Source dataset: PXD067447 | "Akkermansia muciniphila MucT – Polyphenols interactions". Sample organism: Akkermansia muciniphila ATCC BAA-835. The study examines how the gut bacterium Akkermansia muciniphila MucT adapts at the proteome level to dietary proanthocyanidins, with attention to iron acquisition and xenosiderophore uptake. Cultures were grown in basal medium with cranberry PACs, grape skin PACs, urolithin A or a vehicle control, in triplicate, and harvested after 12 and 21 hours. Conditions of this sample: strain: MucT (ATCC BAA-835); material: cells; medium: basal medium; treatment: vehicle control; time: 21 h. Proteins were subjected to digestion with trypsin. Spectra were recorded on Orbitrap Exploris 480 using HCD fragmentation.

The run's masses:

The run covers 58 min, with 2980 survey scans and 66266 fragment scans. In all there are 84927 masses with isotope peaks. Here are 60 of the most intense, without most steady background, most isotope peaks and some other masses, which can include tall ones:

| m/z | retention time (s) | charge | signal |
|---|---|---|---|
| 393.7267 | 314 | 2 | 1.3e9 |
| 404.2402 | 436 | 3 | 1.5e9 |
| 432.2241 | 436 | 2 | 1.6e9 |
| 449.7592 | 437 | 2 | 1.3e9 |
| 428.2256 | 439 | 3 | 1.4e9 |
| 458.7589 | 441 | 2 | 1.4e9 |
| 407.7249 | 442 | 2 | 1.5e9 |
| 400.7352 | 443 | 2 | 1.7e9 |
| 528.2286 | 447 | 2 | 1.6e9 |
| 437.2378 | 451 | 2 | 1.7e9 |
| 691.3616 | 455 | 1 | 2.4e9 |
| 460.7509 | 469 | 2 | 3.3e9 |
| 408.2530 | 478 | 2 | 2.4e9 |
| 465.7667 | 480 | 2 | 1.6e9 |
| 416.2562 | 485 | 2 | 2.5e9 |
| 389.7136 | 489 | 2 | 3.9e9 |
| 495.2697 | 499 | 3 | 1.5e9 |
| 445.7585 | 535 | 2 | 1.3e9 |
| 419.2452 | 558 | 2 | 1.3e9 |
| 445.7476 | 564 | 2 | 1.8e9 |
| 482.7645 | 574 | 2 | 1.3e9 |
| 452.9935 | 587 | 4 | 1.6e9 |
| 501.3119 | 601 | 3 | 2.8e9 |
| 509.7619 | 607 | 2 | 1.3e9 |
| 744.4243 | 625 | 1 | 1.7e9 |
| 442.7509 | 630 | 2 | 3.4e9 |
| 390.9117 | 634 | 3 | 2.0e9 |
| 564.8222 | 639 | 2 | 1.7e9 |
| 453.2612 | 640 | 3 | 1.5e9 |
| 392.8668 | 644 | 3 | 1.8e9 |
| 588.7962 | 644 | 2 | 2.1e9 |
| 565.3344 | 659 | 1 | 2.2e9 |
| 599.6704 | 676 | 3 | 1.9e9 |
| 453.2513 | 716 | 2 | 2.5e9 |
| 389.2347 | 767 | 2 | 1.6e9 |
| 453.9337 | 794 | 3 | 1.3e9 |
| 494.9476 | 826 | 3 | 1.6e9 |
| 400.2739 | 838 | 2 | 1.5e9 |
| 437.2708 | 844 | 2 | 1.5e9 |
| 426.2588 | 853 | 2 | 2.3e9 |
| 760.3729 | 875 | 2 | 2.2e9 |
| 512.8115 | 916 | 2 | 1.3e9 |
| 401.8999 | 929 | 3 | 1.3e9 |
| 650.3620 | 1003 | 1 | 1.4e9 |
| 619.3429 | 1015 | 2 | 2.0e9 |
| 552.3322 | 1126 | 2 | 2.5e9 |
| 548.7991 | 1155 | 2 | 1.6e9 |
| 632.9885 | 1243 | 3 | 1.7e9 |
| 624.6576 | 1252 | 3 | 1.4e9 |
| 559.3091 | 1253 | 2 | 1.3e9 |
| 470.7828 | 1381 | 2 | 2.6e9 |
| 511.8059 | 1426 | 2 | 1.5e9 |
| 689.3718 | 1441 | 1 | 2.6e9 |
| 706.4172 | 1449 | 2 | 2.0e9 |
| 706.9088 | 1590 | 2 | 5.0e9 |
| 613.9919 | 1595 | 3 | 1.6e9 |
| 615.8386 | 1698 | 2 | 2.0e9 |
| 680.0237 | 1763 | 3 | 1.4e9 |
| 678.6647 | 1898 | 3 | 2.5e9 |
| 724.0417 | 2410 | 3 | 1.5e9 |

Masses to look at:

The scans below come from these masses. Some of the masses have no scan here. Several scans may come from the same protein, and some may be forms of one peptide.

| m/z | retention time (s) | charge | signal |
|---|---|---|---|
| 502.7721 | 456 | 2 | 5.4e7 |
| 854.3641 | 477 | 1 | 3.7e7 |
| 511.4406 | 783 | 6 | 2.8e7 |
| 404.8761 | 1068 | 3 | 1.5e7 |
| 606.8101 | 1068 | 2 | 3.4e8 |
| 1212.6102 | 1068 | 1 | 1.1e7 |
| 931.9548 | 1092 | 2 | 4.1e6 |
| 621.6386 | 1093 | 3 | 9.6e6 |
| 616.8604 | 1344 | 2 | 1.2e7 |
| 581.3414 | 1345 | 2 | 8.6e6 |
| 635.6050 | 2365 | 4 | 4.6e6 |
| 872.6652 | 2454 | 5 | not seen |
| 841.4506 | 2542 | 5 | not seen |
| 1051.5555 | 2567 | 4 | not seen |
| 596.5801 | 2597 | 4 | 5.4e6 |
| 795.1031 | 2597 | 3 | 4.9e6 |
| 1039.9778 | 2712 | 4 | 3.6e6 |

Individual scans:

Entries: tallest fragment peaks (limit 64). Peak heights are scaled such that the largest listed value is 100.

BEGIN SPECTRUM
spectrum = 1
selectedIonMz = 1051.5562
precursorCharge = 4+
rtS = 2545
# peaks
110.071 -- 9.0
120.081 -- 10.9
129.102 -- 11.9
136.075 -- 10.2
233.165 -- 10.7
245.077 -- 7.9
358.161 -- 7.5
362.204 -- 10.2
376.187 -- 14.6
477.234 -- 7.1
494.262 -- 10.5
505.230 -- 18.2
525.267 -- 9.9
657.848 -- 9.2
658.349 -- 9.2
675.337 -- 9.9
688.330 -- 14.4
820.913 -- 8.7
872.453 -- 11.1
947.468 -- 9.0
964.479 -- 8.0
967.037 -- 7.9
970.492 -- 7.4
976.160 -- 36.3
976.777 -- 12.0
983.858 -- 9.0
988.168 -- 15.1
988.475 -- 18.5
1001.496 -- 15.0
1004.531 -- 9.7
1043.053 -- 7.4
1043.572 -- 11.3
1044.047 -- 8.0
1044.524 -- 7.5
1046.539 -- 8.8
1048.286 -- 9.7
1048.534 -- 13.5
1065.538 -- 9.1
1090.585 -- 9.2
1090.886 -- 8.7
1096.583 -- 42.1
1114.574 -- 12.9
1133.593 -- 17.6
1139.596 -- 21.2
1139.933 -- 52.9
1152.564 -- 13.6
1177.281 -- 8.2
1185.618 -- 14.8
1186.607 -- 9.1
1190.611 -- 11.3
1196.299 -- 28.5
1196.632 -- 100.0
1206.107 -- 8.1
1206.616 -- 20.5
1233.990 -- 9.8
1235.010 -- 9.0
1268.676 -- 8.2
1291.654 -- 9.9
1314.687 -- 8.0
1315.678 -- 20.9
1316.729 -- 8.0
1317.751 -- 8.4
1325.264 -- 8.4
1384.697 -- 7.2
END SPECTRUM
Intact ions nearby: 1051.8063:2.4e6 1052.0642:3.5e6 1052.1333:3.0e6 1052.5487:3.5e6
Annotation: 1004.53 y9, 376.19 b3 +LFD, 505.23 b4 +E, 675.34 b6 +LG, 129.10 y1-H2O, 494.26 y9-NH3^2, 233.17 a2, 477.23 a4, 110.07 Imm-H, 120.08 Imm-F, 136.08 Imm-Y
Match: LFDELGIEPEIYHLNEAHGLAAAFHVLAKTGSVEEVRK, low, 60%

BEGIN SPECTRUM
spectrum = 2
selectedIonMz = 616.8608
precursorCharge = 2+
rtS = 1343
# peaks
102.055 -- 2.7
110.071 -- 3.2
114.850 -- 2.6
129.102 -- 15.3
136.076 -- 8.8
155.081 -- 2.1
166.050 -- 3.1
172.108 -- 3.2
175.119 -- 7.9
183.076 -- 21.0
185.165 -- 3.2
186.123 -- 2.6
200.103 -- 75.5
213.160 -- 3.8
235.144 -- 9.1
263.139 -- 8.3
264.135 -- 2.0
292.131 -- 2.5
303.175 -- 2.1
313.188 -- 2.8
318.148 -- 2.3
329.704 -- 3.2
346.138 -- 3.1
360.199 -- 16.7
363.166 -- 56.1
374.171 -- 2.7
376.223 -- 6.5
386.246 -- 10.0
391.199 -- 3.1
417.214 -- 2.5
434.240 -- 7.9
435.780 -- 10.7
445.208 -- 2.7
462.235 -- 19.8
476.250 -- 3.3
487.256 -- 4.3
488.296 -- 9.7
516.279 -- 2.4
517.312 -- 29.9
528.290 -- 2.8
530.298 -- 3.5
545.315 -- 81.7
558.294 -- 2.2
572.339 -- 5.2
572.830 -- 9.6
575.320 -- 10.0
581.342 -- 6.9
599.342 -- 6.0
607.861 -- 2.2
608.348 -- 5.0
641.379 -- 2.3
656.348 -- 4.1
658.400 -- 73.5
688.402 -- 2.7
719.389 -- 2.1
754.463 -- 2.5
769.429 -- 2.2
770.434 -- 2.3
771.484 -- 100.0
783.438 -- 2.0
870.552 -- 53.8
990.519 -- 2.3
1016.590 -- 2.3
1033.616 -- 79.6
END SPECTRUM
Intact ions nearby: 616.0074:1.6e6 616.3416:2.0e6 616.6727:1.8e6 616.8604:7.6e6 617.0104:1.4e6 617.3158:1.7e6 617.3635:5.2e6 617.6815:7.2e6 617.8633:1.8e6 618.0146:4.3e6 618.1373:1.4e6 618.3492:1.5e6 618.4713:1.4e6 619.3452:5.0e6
Annotation: 175.12 y1 +R, 303.18 y3 +GA, 360.20 y4 +G, 488.30 y5 +K, 545.32 y6 +G, 658.40 y7 +L, 329.70 y7^2, 771.48 y8 +L, 386.25 y8^2, 870.55 y9 +V, 435.78 y9^2, 1033.62 y10 +Y, 517.31 y10^2, 581.34 y11^2 +Q, 200.10 b2 +AQ, 363.17 b3 +Y, 462.24 b4 +V, 575.32 b5 +L, 688.40 b6 +L, 528.29 y6-NH3, 641.38 y7-NH3, 754.46 y8-NH3, 1016.59 y10-NH3, 572.83 y11-NH3^2, 183.08 b2-NH3, 346.14 b3-NH3, 445.21 b4-NH3, 558.29 b5-NH3, 172.11 a2, 434.24 a4, 608.35 p-NH3^2, 185.17 int(VL-CO), 186.12 int(GK), 213.16 int(VL), 235.14 int(YV-CO), 263.14 int(YV), 264.14 int(QY-CO), 292.13 int(QY), 376.22 int(YVL), 391.20 int(QYV), 136.08 Imm-Y
Match: AQYVLLGKGGAR, high, 99%

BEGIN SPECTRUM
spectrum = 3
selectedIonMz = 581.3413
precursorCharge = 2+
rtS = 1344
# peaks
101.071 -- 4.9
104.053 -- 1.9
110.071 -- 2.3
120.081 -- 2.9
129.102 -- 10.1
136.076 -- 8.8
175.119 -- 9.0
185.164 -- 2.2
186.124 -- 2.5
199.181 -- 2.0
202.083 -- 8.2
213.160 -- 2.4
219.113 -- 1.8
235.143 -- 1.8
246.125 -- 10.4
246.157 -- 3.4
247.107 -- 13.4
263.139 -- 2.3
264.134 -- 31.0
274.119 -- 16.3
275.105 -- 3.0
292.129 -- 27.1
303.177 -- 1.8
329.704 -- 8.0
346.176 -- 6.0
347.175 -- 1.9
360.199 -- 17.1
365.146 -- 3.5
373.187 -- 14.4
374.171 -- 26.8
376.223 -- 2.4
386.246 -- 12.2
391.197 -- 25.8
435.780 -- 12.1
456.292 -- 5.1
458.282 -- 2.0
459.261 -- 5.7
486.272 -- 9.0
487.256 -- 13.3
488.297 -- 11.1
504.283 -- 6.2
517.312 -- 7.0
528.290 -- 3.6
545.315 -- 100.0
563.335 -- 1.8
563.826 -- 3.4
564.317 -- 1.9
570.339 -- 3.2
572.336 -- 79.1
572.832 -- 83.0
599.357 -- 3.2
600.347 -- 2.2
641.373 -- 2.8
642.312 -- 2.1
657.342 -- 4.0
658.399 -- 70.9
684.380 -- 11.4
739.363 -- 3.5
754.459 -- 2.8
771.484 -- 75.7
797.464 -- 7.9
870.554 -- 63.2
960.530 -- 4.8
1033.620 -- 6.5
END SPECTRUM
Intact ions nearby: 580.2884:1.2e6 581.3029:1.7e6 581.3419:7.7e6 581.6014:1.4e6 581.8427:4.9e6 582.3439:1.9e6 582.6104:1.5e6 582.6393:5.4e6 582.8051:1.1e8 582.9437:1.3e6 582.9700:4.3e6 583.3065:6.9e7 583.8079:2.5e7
Relative to scan 2, this peptide measures about 71.04 Da lighter. The two peak together, so the shorter may have broken off the longer in the ion source. Shared peaks include that scan's y7, y7^2, y8, y8^2, y9, y9^2, y10 and y10^2. Moved by the same mass: scan 2's b3 to 292.13 (b2 here), b4 to 391.20 (b3 here), b5 to 504.28 (b4 here).
Annotation: 175.12 y1 +R, 246.16 y2 +A, 303.18 y3 +G, 360.20 y4 +G, 488.30 y5 +K, 545.32 y6 +G, 658.40 y7 +L, 329.70 y7^2, 771.48 y8 +L, 386.25 y8^2, 870.55 y9 +V, 435.78 y9^2, 1033.62 y10 +Y, 517.31 y10^2, 292.13 b2 +QY, 391.20 b3 +V, 504.28 b4 +L, 528.29 y6-NH3, 641.37 y7-NH3, 754.46 y8-NH3, 274.12 b2-H2O, 275.11 b2-NH3, 373.19 b3-H2O, 374.17 b3-NH3, 486.27 b4-H2O, 487.26 b4-NH3, 599.36 b5-H2O, 101.07 a1, 264.13 a2, 572.34 p-H2O^2, 572.83 p-NH3^2, 185.16 int(VL-CO), 186.12 int(GK), 213.16 int(VL), 235.14 int(YV-CO), 263.14 int(YV), 376.22 int(YVL), 136.08 Imm-Y
Match: QYVLLGKGGAR, high, 99%

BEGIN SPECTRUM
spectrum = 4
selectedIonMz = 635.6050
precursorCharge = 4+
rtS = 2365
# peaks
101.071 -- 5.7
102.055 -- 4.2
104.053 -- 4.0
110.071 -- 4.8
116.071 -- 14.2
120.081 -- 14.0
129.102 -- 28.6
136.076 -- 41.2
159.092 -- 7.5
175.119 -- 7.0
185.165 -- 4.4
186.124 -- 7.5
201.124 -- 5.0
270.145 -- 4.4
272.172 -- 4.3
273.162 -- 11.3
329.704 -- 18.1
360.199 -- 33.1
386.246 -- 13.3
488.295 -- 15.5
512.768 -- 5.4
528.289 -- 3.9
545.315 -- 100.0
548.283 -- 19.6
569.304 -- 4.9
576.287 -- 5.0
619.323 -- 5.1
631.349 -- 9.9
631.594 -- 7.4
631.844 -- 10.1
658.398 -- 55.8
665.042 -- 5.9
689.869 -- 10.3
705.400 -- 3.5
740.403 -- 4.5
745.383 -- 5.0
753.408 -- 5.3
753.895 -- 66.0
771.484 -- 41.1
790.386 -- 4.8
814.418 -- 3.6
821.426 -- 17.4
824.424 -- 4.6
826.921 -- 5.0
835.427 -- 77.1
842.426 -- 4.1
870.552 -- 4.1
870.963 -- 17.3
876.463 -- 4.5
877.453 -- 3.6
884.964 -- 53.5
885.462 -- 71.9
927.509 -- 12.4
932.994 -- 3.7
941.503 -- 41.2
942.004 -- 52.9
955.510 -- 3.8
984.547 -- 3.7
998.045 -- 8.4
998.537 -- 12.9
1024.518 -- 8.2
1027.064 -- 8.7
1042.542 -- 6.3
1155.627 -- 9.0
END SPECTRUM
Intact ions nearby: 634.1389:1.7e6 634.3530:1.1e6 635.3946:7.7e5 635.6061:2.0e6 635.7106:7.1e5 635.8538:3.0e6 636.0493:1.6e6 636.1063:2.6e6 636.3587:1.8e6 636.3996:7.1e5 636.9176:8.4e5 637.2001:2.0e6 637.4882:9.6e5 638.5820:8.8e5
Against scan 2, this peptide measures about 1306.68 Da heavier. Shared peaks include scan 2's y4, y5, y6, y7, y7^2, y8, y8^2 and y9.
Annotation: 175.12 y1 +R, 360.20 y4 +GGA, 488.30 y5 +K, 545.32 y6 +G, 273.16 y6^2, 658.40 y7 +L, 329.70 y7^2, 771.48 y8 +L, 386.25 y8^2, 870.55 y9 +V, 548.28 b4, 619.32 b5 +A, 790.39 b7 +NG, 689.87 b12^2, 753.90 b13^2 +Q, 835.43 b14^2 +Y, 884.96 b15^2 +V, 941.50 b16^2 +L, 998.05 b17^2 +L, 528.29 y6-NH3, 745.38 b13-NH3^2, 826.92 b14-NH3^2, 932.99 b16-NH3^2, 631.35 p-NH3^4, 186.12 int(GK), 101.07 Imm-Q, 120.08 Imm-F, 136.08 Imm-Y, 631.59 p-NH3^4+i, 631.84 p-NH3^4+2i, 885.46 b15^2+i, 942.00 b16^2+i
Match: RLYDANGFTRIAQYVLLGKGGAR, high, 99%

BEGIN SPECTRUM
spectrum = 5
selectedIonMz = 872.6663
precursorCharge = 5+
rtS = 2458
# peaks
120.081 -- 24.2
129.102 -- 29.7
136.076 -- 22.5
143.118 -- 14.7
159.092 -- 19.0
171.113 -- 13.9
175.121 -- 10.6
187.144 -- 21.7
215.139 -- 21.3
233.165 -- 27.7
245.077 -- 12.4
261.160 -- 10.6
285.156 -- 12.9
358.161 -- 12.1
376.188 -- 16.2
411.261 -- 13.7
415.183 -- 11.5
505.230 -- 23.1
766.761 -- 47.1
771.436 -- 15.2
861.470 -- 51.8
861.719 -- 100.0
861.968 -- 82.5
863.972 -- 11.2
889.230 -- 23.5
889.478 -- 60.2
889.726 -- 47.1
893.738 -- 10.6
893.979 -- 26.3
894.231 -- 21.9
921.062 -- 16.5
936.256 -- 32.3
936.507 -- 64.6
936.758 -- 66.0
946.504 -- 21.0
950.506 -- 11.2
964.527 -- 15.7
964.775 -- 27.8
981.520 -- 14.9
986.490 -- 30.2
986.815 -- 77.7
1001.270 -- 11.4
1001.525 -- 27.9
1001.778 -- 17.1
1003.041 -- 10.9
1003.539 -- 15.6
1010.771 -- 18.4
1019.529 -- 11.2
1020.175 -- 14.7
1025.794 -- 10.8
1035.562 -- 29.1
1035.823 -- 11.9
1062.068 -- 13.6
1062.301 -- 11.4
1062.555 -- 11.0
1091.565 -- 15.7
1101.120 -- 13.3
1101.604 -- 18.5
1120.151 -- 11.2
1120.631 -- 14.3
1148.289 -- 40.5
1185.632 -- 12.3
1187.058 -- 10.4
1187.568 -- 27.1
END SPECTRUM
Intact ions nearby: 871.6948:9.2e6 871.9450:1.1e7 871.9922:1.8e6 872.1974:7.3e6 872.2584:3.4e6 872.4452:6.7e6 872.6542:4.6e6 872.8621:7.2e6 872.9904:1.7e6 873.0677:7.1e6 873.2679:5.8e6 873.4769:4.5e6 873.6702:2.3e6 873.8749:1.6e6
Annotation: 175.12 y1 +R, 1120.15 y21^2, 1148.29 y31^3, 261.16 b2 +LF, 376.19 b3 +D, 505.23 b4 +E, 233.17 a2, 120.08 Imm-F, 136.08 Imm-Y
Match: LFDELGIEPEIYHLNEAHGLAAAFHVLAKTGSVEEVRKR, low, 60%

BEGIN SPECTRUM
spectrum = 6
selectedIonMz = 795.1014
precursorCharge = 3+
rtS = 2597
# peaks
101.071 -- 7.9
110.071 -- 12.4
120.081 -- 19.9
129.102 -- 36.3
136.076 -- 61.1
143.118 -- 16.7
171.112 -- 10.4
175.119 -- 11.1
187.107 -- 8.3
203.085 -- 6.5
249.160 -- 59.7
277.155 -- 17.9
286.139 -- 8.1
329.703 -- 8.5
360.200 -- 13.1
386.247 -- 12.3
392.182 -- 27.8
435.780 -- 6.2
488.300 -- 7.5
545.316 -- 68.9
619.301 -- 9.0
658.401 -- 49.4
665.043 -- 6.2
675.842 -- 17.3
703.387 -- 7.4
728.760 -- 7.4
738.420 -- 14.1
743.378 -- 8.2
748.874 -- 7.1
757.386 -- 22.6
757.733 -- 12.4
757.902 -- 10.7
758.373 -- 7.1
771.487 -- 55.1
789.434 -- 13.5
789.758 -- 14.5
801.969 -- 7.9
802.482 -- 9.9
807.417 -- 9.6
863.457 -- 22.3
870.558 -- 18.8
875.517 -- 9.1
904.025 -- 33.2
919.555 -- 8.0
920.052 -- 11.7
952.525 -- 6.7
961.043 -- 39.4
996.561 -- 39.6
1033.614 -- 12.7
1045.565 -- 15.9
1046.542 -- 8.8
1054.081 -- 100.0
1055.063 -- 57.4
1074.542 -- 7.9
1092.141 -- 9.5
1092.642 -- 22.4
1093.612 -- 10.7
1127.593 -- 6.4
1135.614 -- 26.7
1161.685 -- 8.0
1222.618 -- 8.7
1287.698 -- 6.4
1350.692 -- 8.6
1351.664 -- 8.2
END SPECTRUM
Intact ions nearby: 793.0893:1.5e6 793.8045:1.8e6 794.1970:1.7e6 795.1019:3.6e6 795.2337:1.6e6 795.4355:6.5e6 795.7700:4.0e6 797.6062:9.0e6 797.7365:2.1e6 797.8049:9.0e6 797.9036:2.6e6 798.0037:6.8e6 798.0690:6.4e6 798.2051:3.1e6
Against scan 4, this peptide measures about 156.11 Da lighter. Recurring here: that scan's y4, y5, y6, y7, y7^2, y8, y8^2 and y9. Shifted by that mass, divided by the ion's charge: scan 4's b4 to 392.18 (b3 here), b13^2 to 675.84 (b12^2 here), b14^2 to 757.39 (b13^2 here), b16^2 to 863.46 (b15^2 here).
Annotation: 175.12 y1 +R, 360.20 y4 +GGA, 488.30 y5 +K, 545.32 y6 +G, 658.40 y7 +L, 329.70 y7^2, 771.49 y8 +L, 386.25 y8^2, 870.56 y9 +V, 435.78 y9^2, 1033.61 y10 +Y, 1161.69 y11 +Q, 801.97 y15^2, 875.52 y16^2 +F, 904.03 y17^2 +G, 961.04 y18^2 +N, 996.56 y19^2 +A, 1054.08 y20^2 +D, 1135.61 y21^2 +Y, 277.16 b2 +LY, 392.18 b3 +D, 1222.62 b11, 1350.69 b12 +Q, 675.84 b12^2, 757.39 b13^2 +Y, 863.46 b15^2 +VL, 952.53 y18-NH3^2, 1045.57 y20-NH3^2, 748.87 b13-NH3^2, 249.16 a2, 789.43 p-NH3^3, 143.12 int(LG-CO), 171.11 int(LG), 101.07 Imm-Q, 120.08 Imm-F, 136.08 Imm-Y
Match: LYDANGFTRIAQYVLLGKGGAR, high, 99%

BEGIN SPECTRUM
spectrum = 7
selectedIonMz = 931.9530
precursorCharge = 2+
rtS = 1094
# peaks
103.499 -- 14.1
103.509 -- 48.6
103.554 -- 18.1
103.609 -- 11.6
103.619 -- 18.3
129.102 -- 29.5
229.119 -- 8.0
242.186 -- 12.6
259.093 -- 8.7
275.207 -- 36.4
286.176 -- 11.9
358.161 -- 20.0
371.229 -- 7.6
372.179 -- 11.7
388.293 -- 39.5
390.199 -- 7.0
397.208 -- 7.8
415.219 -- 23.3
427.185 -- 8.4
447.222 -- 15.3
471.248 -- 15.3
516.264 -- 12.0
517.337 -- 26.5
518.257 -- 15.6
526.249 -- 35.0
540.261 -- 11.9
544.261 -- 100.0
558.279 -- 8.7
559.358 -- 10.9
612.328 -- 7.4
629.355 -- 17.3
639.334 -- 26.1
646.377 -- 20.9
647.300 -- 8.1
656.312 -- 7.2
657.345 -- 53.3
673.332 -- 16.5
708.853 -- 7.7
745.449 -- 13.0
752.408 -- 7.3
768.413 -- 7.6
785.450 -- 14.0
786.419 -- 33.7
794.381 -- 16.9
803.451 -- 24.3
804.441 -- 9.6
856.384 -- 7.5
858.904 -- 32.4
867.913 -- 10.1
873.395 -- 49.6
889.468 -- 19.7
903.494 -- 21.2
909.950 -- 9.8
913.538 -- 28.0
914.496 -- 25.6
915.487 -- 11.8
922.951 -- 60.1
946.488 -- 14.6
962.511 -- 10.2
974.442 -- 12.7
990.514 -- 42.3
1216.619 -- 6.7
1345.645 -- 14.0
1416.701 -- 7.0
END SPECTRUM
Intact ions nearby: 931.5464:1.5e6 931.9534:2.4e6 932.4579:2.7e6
Annotation: 390.20 y3 +NEK, 447.22 y4 +G, 518.26 y5 +A, 647.30 y6 +E, 873.40 y8 +PE, 974.44 y9 +T, 752.41 b6, 889.47 b7 +H, 990.51 b8 +T, 1216.62 b10 +PE, 1345.65 b11 +E, 673.33 b11^2, 1416.70 b12 +A, 708.85 b12^2, 794.38 b14^2 +GN, 858.90 b15^2 +E, 129.10 y1-H2O, 922.95 p-H2O^2, 427.19 int(PEEA)
Match: RFVFTTHTPEEAGNEK, high, 99%

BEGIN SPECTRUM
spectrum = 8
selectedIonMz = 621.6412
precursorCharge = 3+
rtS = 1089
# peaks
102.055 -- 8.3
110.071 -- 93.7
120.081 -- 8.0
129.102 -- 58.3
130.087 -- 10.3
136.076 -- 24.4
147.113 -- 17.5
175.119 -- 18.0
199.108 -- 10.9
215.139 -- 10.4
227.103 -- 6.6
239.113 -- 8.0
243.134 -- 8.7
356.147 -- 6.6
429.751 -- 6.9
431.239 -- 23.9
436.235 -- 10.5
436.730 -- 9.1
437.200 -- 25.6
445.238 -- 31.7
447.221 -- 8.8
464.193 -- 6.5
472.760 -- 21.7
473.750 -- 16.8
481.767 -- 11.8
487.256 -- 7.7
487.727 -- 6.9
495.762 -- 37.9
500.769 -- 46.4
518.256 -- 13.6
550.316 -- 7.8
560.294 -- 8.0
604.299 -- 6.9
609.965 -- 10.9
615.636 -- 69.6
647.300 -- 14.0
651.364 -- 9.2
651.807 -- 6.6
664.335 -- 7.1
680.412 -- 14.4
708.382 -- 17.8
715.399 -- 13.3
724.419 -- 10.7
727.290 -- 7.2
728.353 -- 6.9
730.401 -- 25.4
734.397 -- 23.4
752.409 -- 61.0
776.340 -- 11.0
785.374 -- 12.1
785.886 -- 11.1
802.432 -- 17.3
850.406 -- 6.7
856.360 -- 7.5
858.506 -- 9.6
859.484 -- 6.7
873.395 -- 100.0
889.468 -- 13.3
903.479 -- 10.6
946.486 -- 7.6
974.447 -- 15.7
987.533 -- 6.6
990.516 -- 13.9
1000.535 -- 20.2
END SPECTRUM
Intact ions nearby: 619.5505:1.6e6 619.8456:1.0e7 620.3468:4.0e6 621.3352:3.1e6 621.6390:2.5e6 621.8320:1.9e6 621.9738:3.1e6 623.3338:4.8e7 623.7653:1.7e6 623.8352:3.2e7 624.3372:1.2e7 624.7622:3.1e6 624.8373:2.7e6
The same neutral mass as scan 7, in a different charge state and at about the same time. Recurring here: that scan's b6, b7, b8, y4, y5, y6, y8 and y9.
Annotation: 147.11 y1 +K, 447.22 y4 +GNE, 518.26 y5 +A, 647.30 y6 +E, 776.34 y7 +E, 873.40 y8 +P, 437.20 y8^2, 974.45 y9 +T, 487.73 y9^2, 550.32 b4, 651.36 b5 +T, 752.41 b6 +T, 889.47 b7 +H, 445.24 b7^2, 990.52 b8 +T, 495.76 b8^2, 129.10 y1-H2O, 130.09 y1-NH3, 856.36 y8-NH3, 734.40 b6-H2O, 436.24 b7-H2O^2, 436.73 b7-NH3^2, 728.35 b13-H2O^2, 785.37 b14-H2O^2, 724.42 a6, 615.64 p-H2O^3, 199.11 int(TP), 227.10 int(PE), 239.11 int(TH), 356.15 int(PEE), 102.06 Imm-E, 110.07 Imm-H, 120.08 Imm-F
Match: RFVFTTHTPEEAGNEK, high, 99%

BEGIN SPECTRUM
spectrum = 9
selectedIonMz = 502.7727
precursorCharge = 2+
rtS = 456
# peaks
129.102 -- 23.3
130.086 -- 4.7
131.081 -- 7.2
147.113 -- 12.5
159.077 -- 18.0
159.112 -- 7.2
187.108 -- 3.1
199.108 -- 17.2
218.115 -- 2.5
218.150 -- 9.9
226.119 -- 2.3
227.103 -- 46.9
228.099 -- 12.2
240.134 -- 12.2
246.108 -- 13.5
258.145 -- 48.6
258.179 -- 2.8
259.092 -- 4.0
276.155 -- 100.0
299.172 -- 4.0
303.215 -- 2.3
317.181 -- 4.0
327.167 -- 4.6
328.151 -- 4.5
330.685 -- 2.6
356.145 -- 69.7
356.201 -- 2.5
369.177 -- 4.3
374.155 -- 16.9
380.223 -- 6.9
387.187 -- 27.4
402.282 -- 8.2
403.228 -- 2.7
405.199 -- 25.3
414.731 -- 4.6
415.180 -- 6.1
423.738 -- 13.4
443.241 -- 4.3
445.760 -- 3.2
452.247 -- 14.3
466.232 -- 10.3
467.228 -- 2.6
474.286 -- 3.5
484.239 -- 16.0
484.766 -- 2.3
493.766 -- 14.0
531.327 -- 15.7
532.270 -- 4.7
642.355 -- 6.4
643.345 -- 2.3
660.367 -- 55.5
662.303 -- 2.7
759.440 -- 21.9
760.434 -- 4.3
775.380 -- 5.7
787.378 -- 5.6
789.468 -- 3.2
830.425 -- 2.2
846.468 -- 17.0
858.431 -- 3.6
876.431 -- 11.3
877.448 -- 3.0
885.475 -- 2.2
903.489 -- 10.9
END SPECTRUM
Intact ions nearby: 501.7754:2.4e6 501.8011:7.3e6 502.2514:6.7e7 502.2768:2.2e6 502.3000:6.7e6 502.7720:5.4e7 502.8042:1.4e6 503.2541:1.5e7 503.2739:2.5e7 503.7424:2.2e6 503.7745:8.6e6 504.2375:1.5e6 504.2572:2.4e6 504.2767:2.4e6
Annotation: 147.11 y1 +K, 303.22 y2 +R, 402.28 y3 +V, 531.33 y4 +E, 660.37 y5 +E, 330.69 y5^2, 759.44 y6 +V, 380.22 y6^2, 846.47 y7 +S, 423.74 y7^2, 903.49 y8 +G, 452.25 y8^2, 159.08 b2 +TG, 246.11 b3 +S, 858.43 b8, 129.10 y1-H2O, 130.09 y1-NH3, 642.36 y5-H2O, 643.35 y5-NH3, 414.73 y7-H2O^2, 885.48 y8-H2O, 443.24 y8-H2O^2, 228.10 b3-H2O, 327.17 b4-H2O, 131.08 a2, 218.12 a3, 493.77 p-H2O^2
Match: TGSVEEVRK, high, 99%

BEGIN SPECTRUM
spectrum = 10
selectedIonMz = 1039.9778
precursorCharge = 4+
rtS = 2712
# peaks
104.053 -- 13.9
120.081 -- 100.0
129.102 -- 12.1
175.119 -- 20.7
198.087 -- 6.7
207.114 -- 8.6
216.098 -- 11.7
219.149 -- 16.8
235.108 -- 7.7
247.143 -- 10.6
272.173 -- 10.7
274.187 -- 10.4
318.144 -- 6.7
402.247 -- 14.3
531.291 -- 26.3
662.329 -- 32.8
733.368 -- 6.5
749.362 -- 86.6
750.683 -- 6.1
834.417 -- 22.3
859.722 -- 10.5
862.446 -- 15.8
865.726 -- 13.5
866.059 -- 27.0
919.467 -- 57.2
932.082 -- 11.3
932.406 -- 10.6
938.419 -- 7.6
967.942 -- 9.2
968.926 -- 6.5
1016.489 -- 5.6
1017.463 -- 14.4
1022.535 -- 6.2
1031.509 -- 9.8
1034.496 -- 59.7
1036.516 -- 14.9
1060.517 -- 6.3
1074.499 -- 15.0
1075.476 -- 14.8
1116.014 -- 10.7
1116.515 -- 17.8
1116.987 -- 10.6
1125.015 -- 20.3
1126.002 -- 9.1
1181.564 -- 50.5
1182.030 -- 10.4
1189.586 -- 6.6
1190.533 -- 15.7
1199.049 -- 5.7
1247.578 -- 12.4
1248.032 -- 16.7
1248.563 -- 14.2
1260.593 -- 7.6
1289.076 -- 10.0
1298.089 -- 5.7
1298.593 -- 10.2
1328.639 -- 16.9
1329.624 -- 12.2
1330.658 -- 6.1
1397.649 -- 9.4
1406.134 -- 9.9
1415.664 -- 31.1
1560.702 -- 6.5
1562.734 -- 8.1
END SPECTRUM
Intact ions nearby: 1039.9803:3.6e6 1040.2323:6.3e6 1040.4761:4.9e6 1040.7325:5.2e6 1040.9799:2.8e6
Annotation: 175.12 y1 +R, 274.19 y2 +V, 402.25 y3 +Q, 531.29 y4 +E, 662.33 y5 +M, 749.36 y6 +S, 862.45 y7 +L, 919.47 y8 +G, 1034.50 y9 +D, 1181.56 y10 +F, 1328.64 y11 +F, 1415.66 y12 +S, 1562.73 y13 +F, 247.14 b2 +FV, 733.37 b6, 834.42 b7 +T, 1060.52 b9 +PE, 1260.59 b11 +EA, 1560.70 b14 +GNE, 967.94 b17^2 +KMD, 1017.46 b18^2 +V, 1074.50 b19^2 +N, 1125.02 b20^2 +T, 1190.53 b21^2 +M, 1298.09 b23^2 +NT, 865.73 b23^3, 1016.49 y9-H2O, 1397.65 y12-H2O, 1116.01 b20-H2O^2, 1116.52 b20-NH3^2, 1182.03 b21-NH3^2, 1289.08 b23-H2O^2, 1406.13 b25-H2O^2, 219.15 a2, 198.09 int(NT-H2O), 207.11 int(FS-CO), 216.10 int(NT), 235.11 int(FS), 104.05 Imm-M, 120.08 Imm-F, 866.06 b23^3+i, 1298.59 b23^2+i
Match: FVFTTHTPEEAGNEKMDVNTMNTFSFFDGLSMEQVR, high, 99%

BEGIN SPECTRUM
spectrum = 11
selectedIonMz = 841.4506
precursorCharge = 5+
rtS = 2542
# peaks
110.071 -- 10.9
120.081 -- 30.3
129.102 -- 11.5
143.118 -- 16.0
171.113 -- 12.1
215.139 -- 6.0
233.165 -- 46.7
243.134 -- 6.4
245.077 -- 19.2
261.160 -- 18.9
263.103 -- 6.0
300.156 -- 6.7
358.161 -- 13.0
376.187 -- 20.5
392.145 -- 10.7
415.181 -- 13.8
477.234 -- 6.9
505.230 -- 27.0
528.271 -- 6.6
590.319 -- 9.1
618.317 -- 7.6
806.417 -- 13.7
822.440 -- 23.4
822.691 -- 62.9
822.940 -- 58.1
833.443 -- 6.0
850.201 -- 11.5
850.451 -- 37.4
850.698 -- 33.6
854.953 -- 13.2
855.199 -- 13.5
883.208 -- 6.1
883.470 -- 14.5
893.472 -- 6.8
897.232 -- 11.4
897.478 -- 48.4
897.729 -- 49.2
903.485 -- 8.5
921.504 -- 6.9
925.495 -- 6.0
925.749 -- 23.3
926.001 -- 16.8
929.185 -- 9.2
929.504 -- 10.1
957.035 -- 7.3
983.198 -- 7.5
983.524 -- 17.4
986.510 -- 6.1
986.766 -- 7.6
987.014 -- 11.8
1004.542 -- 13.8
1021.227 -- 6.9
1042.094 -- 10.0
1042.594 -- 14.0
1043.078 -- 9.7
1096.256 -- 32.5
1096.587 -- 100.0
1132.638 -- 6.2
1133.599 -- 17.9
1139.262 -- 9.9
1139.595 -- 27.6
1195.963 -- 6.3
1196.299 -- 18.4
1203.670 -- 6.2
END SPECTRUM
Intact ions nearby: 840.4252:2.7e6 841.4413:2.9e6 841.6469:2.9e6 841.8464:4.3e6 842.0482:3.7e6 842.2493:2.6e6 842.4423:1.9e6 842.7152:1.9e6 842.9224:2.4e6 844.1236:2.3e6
Annotation: 903.49 y8, 1004.54 y9 +T, 1132.64 y10 +K, 1203.67 y11 +A, 921.50 y17^2, 957.04 y18^2 +A, 1042.09 y20^2 +GL, 983.20 y27^3, 1096.26 y30^3 +PEI, 1139.26 y31^3 +E, 1195.96 y33^3 +GI, 261.16 b2 +LF, 376.19 b3 +D, 505.23 b4 +E, 618.32 b5 +L, 129.10 y1-H2O, 986.51 y9-H2O, 233.17 a2, 477.23 a4, 590.32 a5, 300.16 int(ELG), 358.16 int(DEL), 392.15 int(FDE), 415.18 int(DELG), 110.07 Imm-H, 120.08 Imm-F, 983.52 y27^3+i, 1042.59 y20^2+i, 1096.59 y30^3+i, 1139.60 y31^3+i, 1196.30 y33^3+i
Match: LFDELGIEPEIYHLNEAHGLAAAFHVLAKTGSVEEVRK, fairly high, 90%

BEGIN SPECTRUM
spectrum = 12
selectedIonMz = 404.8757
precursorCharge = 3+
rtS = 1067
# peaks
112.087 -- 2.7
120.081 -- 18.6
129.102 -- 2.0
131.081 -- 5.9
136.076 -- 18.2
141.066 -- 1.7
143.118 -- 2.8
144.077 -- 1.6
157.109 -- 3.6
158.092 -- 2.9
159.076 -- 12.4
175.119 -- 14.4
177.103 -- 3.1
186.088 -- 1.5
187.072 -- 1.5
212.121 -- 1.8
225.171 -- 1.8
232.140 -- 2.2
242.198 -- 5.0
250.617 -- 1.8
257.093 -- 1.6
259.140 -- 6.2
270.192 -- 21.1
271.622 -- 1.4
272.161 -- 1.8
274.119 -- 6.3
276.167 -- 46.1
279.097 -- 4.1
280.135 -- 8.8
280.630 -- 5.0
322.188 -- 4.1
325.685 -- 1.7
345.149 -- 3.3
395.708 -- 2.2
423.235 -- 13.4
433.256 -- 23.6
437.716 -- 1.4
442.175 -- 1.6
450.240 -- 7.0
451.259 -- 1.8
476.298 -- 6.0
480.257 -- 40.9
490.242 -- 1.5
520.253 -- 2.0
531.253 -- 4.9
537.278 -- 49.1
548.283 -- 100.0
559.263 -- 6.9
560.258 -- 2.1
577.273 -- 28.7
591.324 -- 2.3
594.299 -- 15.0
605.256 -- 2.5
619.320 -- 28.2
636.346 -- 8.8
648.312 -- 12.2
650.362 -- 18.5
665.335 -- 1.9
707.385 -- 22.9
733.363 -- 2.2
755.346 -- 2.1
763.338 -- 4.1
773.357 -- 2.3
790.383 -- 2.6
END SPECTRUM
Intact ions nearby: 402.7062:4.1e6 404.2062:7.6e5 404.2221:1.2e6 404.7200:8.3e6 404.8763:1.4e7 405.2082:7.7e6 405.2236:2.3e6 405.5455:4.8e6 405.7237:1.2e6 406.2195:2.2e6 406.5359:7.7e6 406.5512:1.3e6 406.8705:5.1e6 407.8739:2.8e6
Compared with scan 4, this peptide measures about 1326.79 Da lighter. The peaks in common include that scan's b4, b5, b7 and y1.
Annotation: 175.12 y1 +R, 276.17 y2 +T, 423.24 y3 +F, 212.12 y3^2, 480.26 y4 +G, 594.30 y5 +N, 665.34 y6 +A, 270.19 b2 +RL, 433.26 b3 +Y, 548.28 b4 +D, 619.32 b5 +A, 733.36 b6 +N, 790.38 b7 +G, 157.11 y1-H2O, 158.09 y1-NH3, 259.14 y2-NH3, 577.27 y5-NH3, 648.31 y6-NH3, 763.34 y7-NH3, 531.25 b4-NH3, 773.36 b7-NH3, 242.20 a2, 591.32 a5, 186.09 int(AN), 187.07 int(DA), 279.10 int(YD), 112.09 Imm-R-NH3, 120.08 Imm-F, 136.08 Imm-Y
Match: RLYDANGFTR, high, 99%
Probably mixed in: TGLSQFR [z=2] - 159.08 b2, 272.16 b3, 322.19 y2, 537.28 y4, 650.36 y5, 707.39 y6

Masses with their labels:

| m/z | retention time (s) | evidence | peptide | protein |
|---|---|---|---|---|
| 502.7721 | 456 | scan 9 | TGSVEEVRK | Alpha-glucan phosphorylase (B2UMC9) |
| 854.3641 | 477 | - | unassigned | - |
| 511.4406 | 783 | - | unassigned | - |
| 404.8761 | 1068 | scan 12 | RLYDANGFTR | Alpha-glucan phosphorylase (B2UMC9) |
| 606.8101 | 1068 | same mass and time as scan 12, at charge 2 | RLYDANGFTR | Alpha-glucan phosphorylase (B2UMC9) |
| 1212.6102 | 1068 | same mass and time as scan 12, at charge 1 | RLYDANGFTR | Alpha-glucan phosphorylase (B2UMC9) |
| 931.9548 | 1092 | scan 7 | RFVFTTHTPEEAGNEK | Alpha-glucan phosphorylase (B2UMC9) |
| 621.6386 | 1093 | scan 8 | RFVFTTHTPEEAGNEK | Alpha-glucan phosphorylase (B2UMC9) |
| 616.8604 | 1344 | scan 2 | AQYVLLGKGGAR | Alpha-glucan phosphorylase (B2UMC9) |
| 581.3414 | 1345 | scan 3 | QYVLLGKGGAR | Alpha-glucan phosphorylase (B2UMC9) |
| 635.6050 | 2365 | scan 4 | RLYDANGFTRIAQYVLLGKGGAR | Alpha-glucan phosphorylase (B2UMC9) |
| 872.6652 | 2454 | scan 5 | LFDELGIEPEIYHLNEAHGLAAAFHVLAKTGSVEEVRKR (uncertain) | Alpha-glucan phosphorylase (B2UMC9), if the peptide is right |
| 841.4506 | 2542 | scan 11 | LFDELGIEPEIYHLNEAHGLAAAFHVLAKTGSVEEVRK | Alpha-glucan phosphorylase (B2UMC9) |
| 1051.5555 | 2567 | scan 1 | LFDELGIEPEIYHLNEAHGLAAAFHVLAKTGSVEEVRK (uncertain) | Alpha-glucan phosphorylase (B2UMC9), if the peptide is right |
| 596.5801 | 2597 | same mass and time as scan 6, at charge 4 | LYDANGFTRIAQYVLLGKGGAR | Alpha-glucan phosphorylase (B2UMC9) |
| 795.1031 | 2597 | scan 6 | LYDANGFTRIAQYVLLGKGGAR | Alpha-glucan phosphorylase (B2UMC9) |
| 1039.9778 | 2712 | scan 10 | FVFTTHTPEEAGNEKMDVNTMNTFSFFDGLSMEQVR | Alpha-glucan phosphorylase (B2UMC9) |

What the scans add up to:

- Scans 2, 3, 4, 6, 7, 8, 9, 10, 11 and 12: 9 peptides of Alpha-glucan phosphorylase (Amuc_0235, B2UMC9). These scans cover residues 149-246 of its 554 residues. Scans 1 and 5 may belong here too.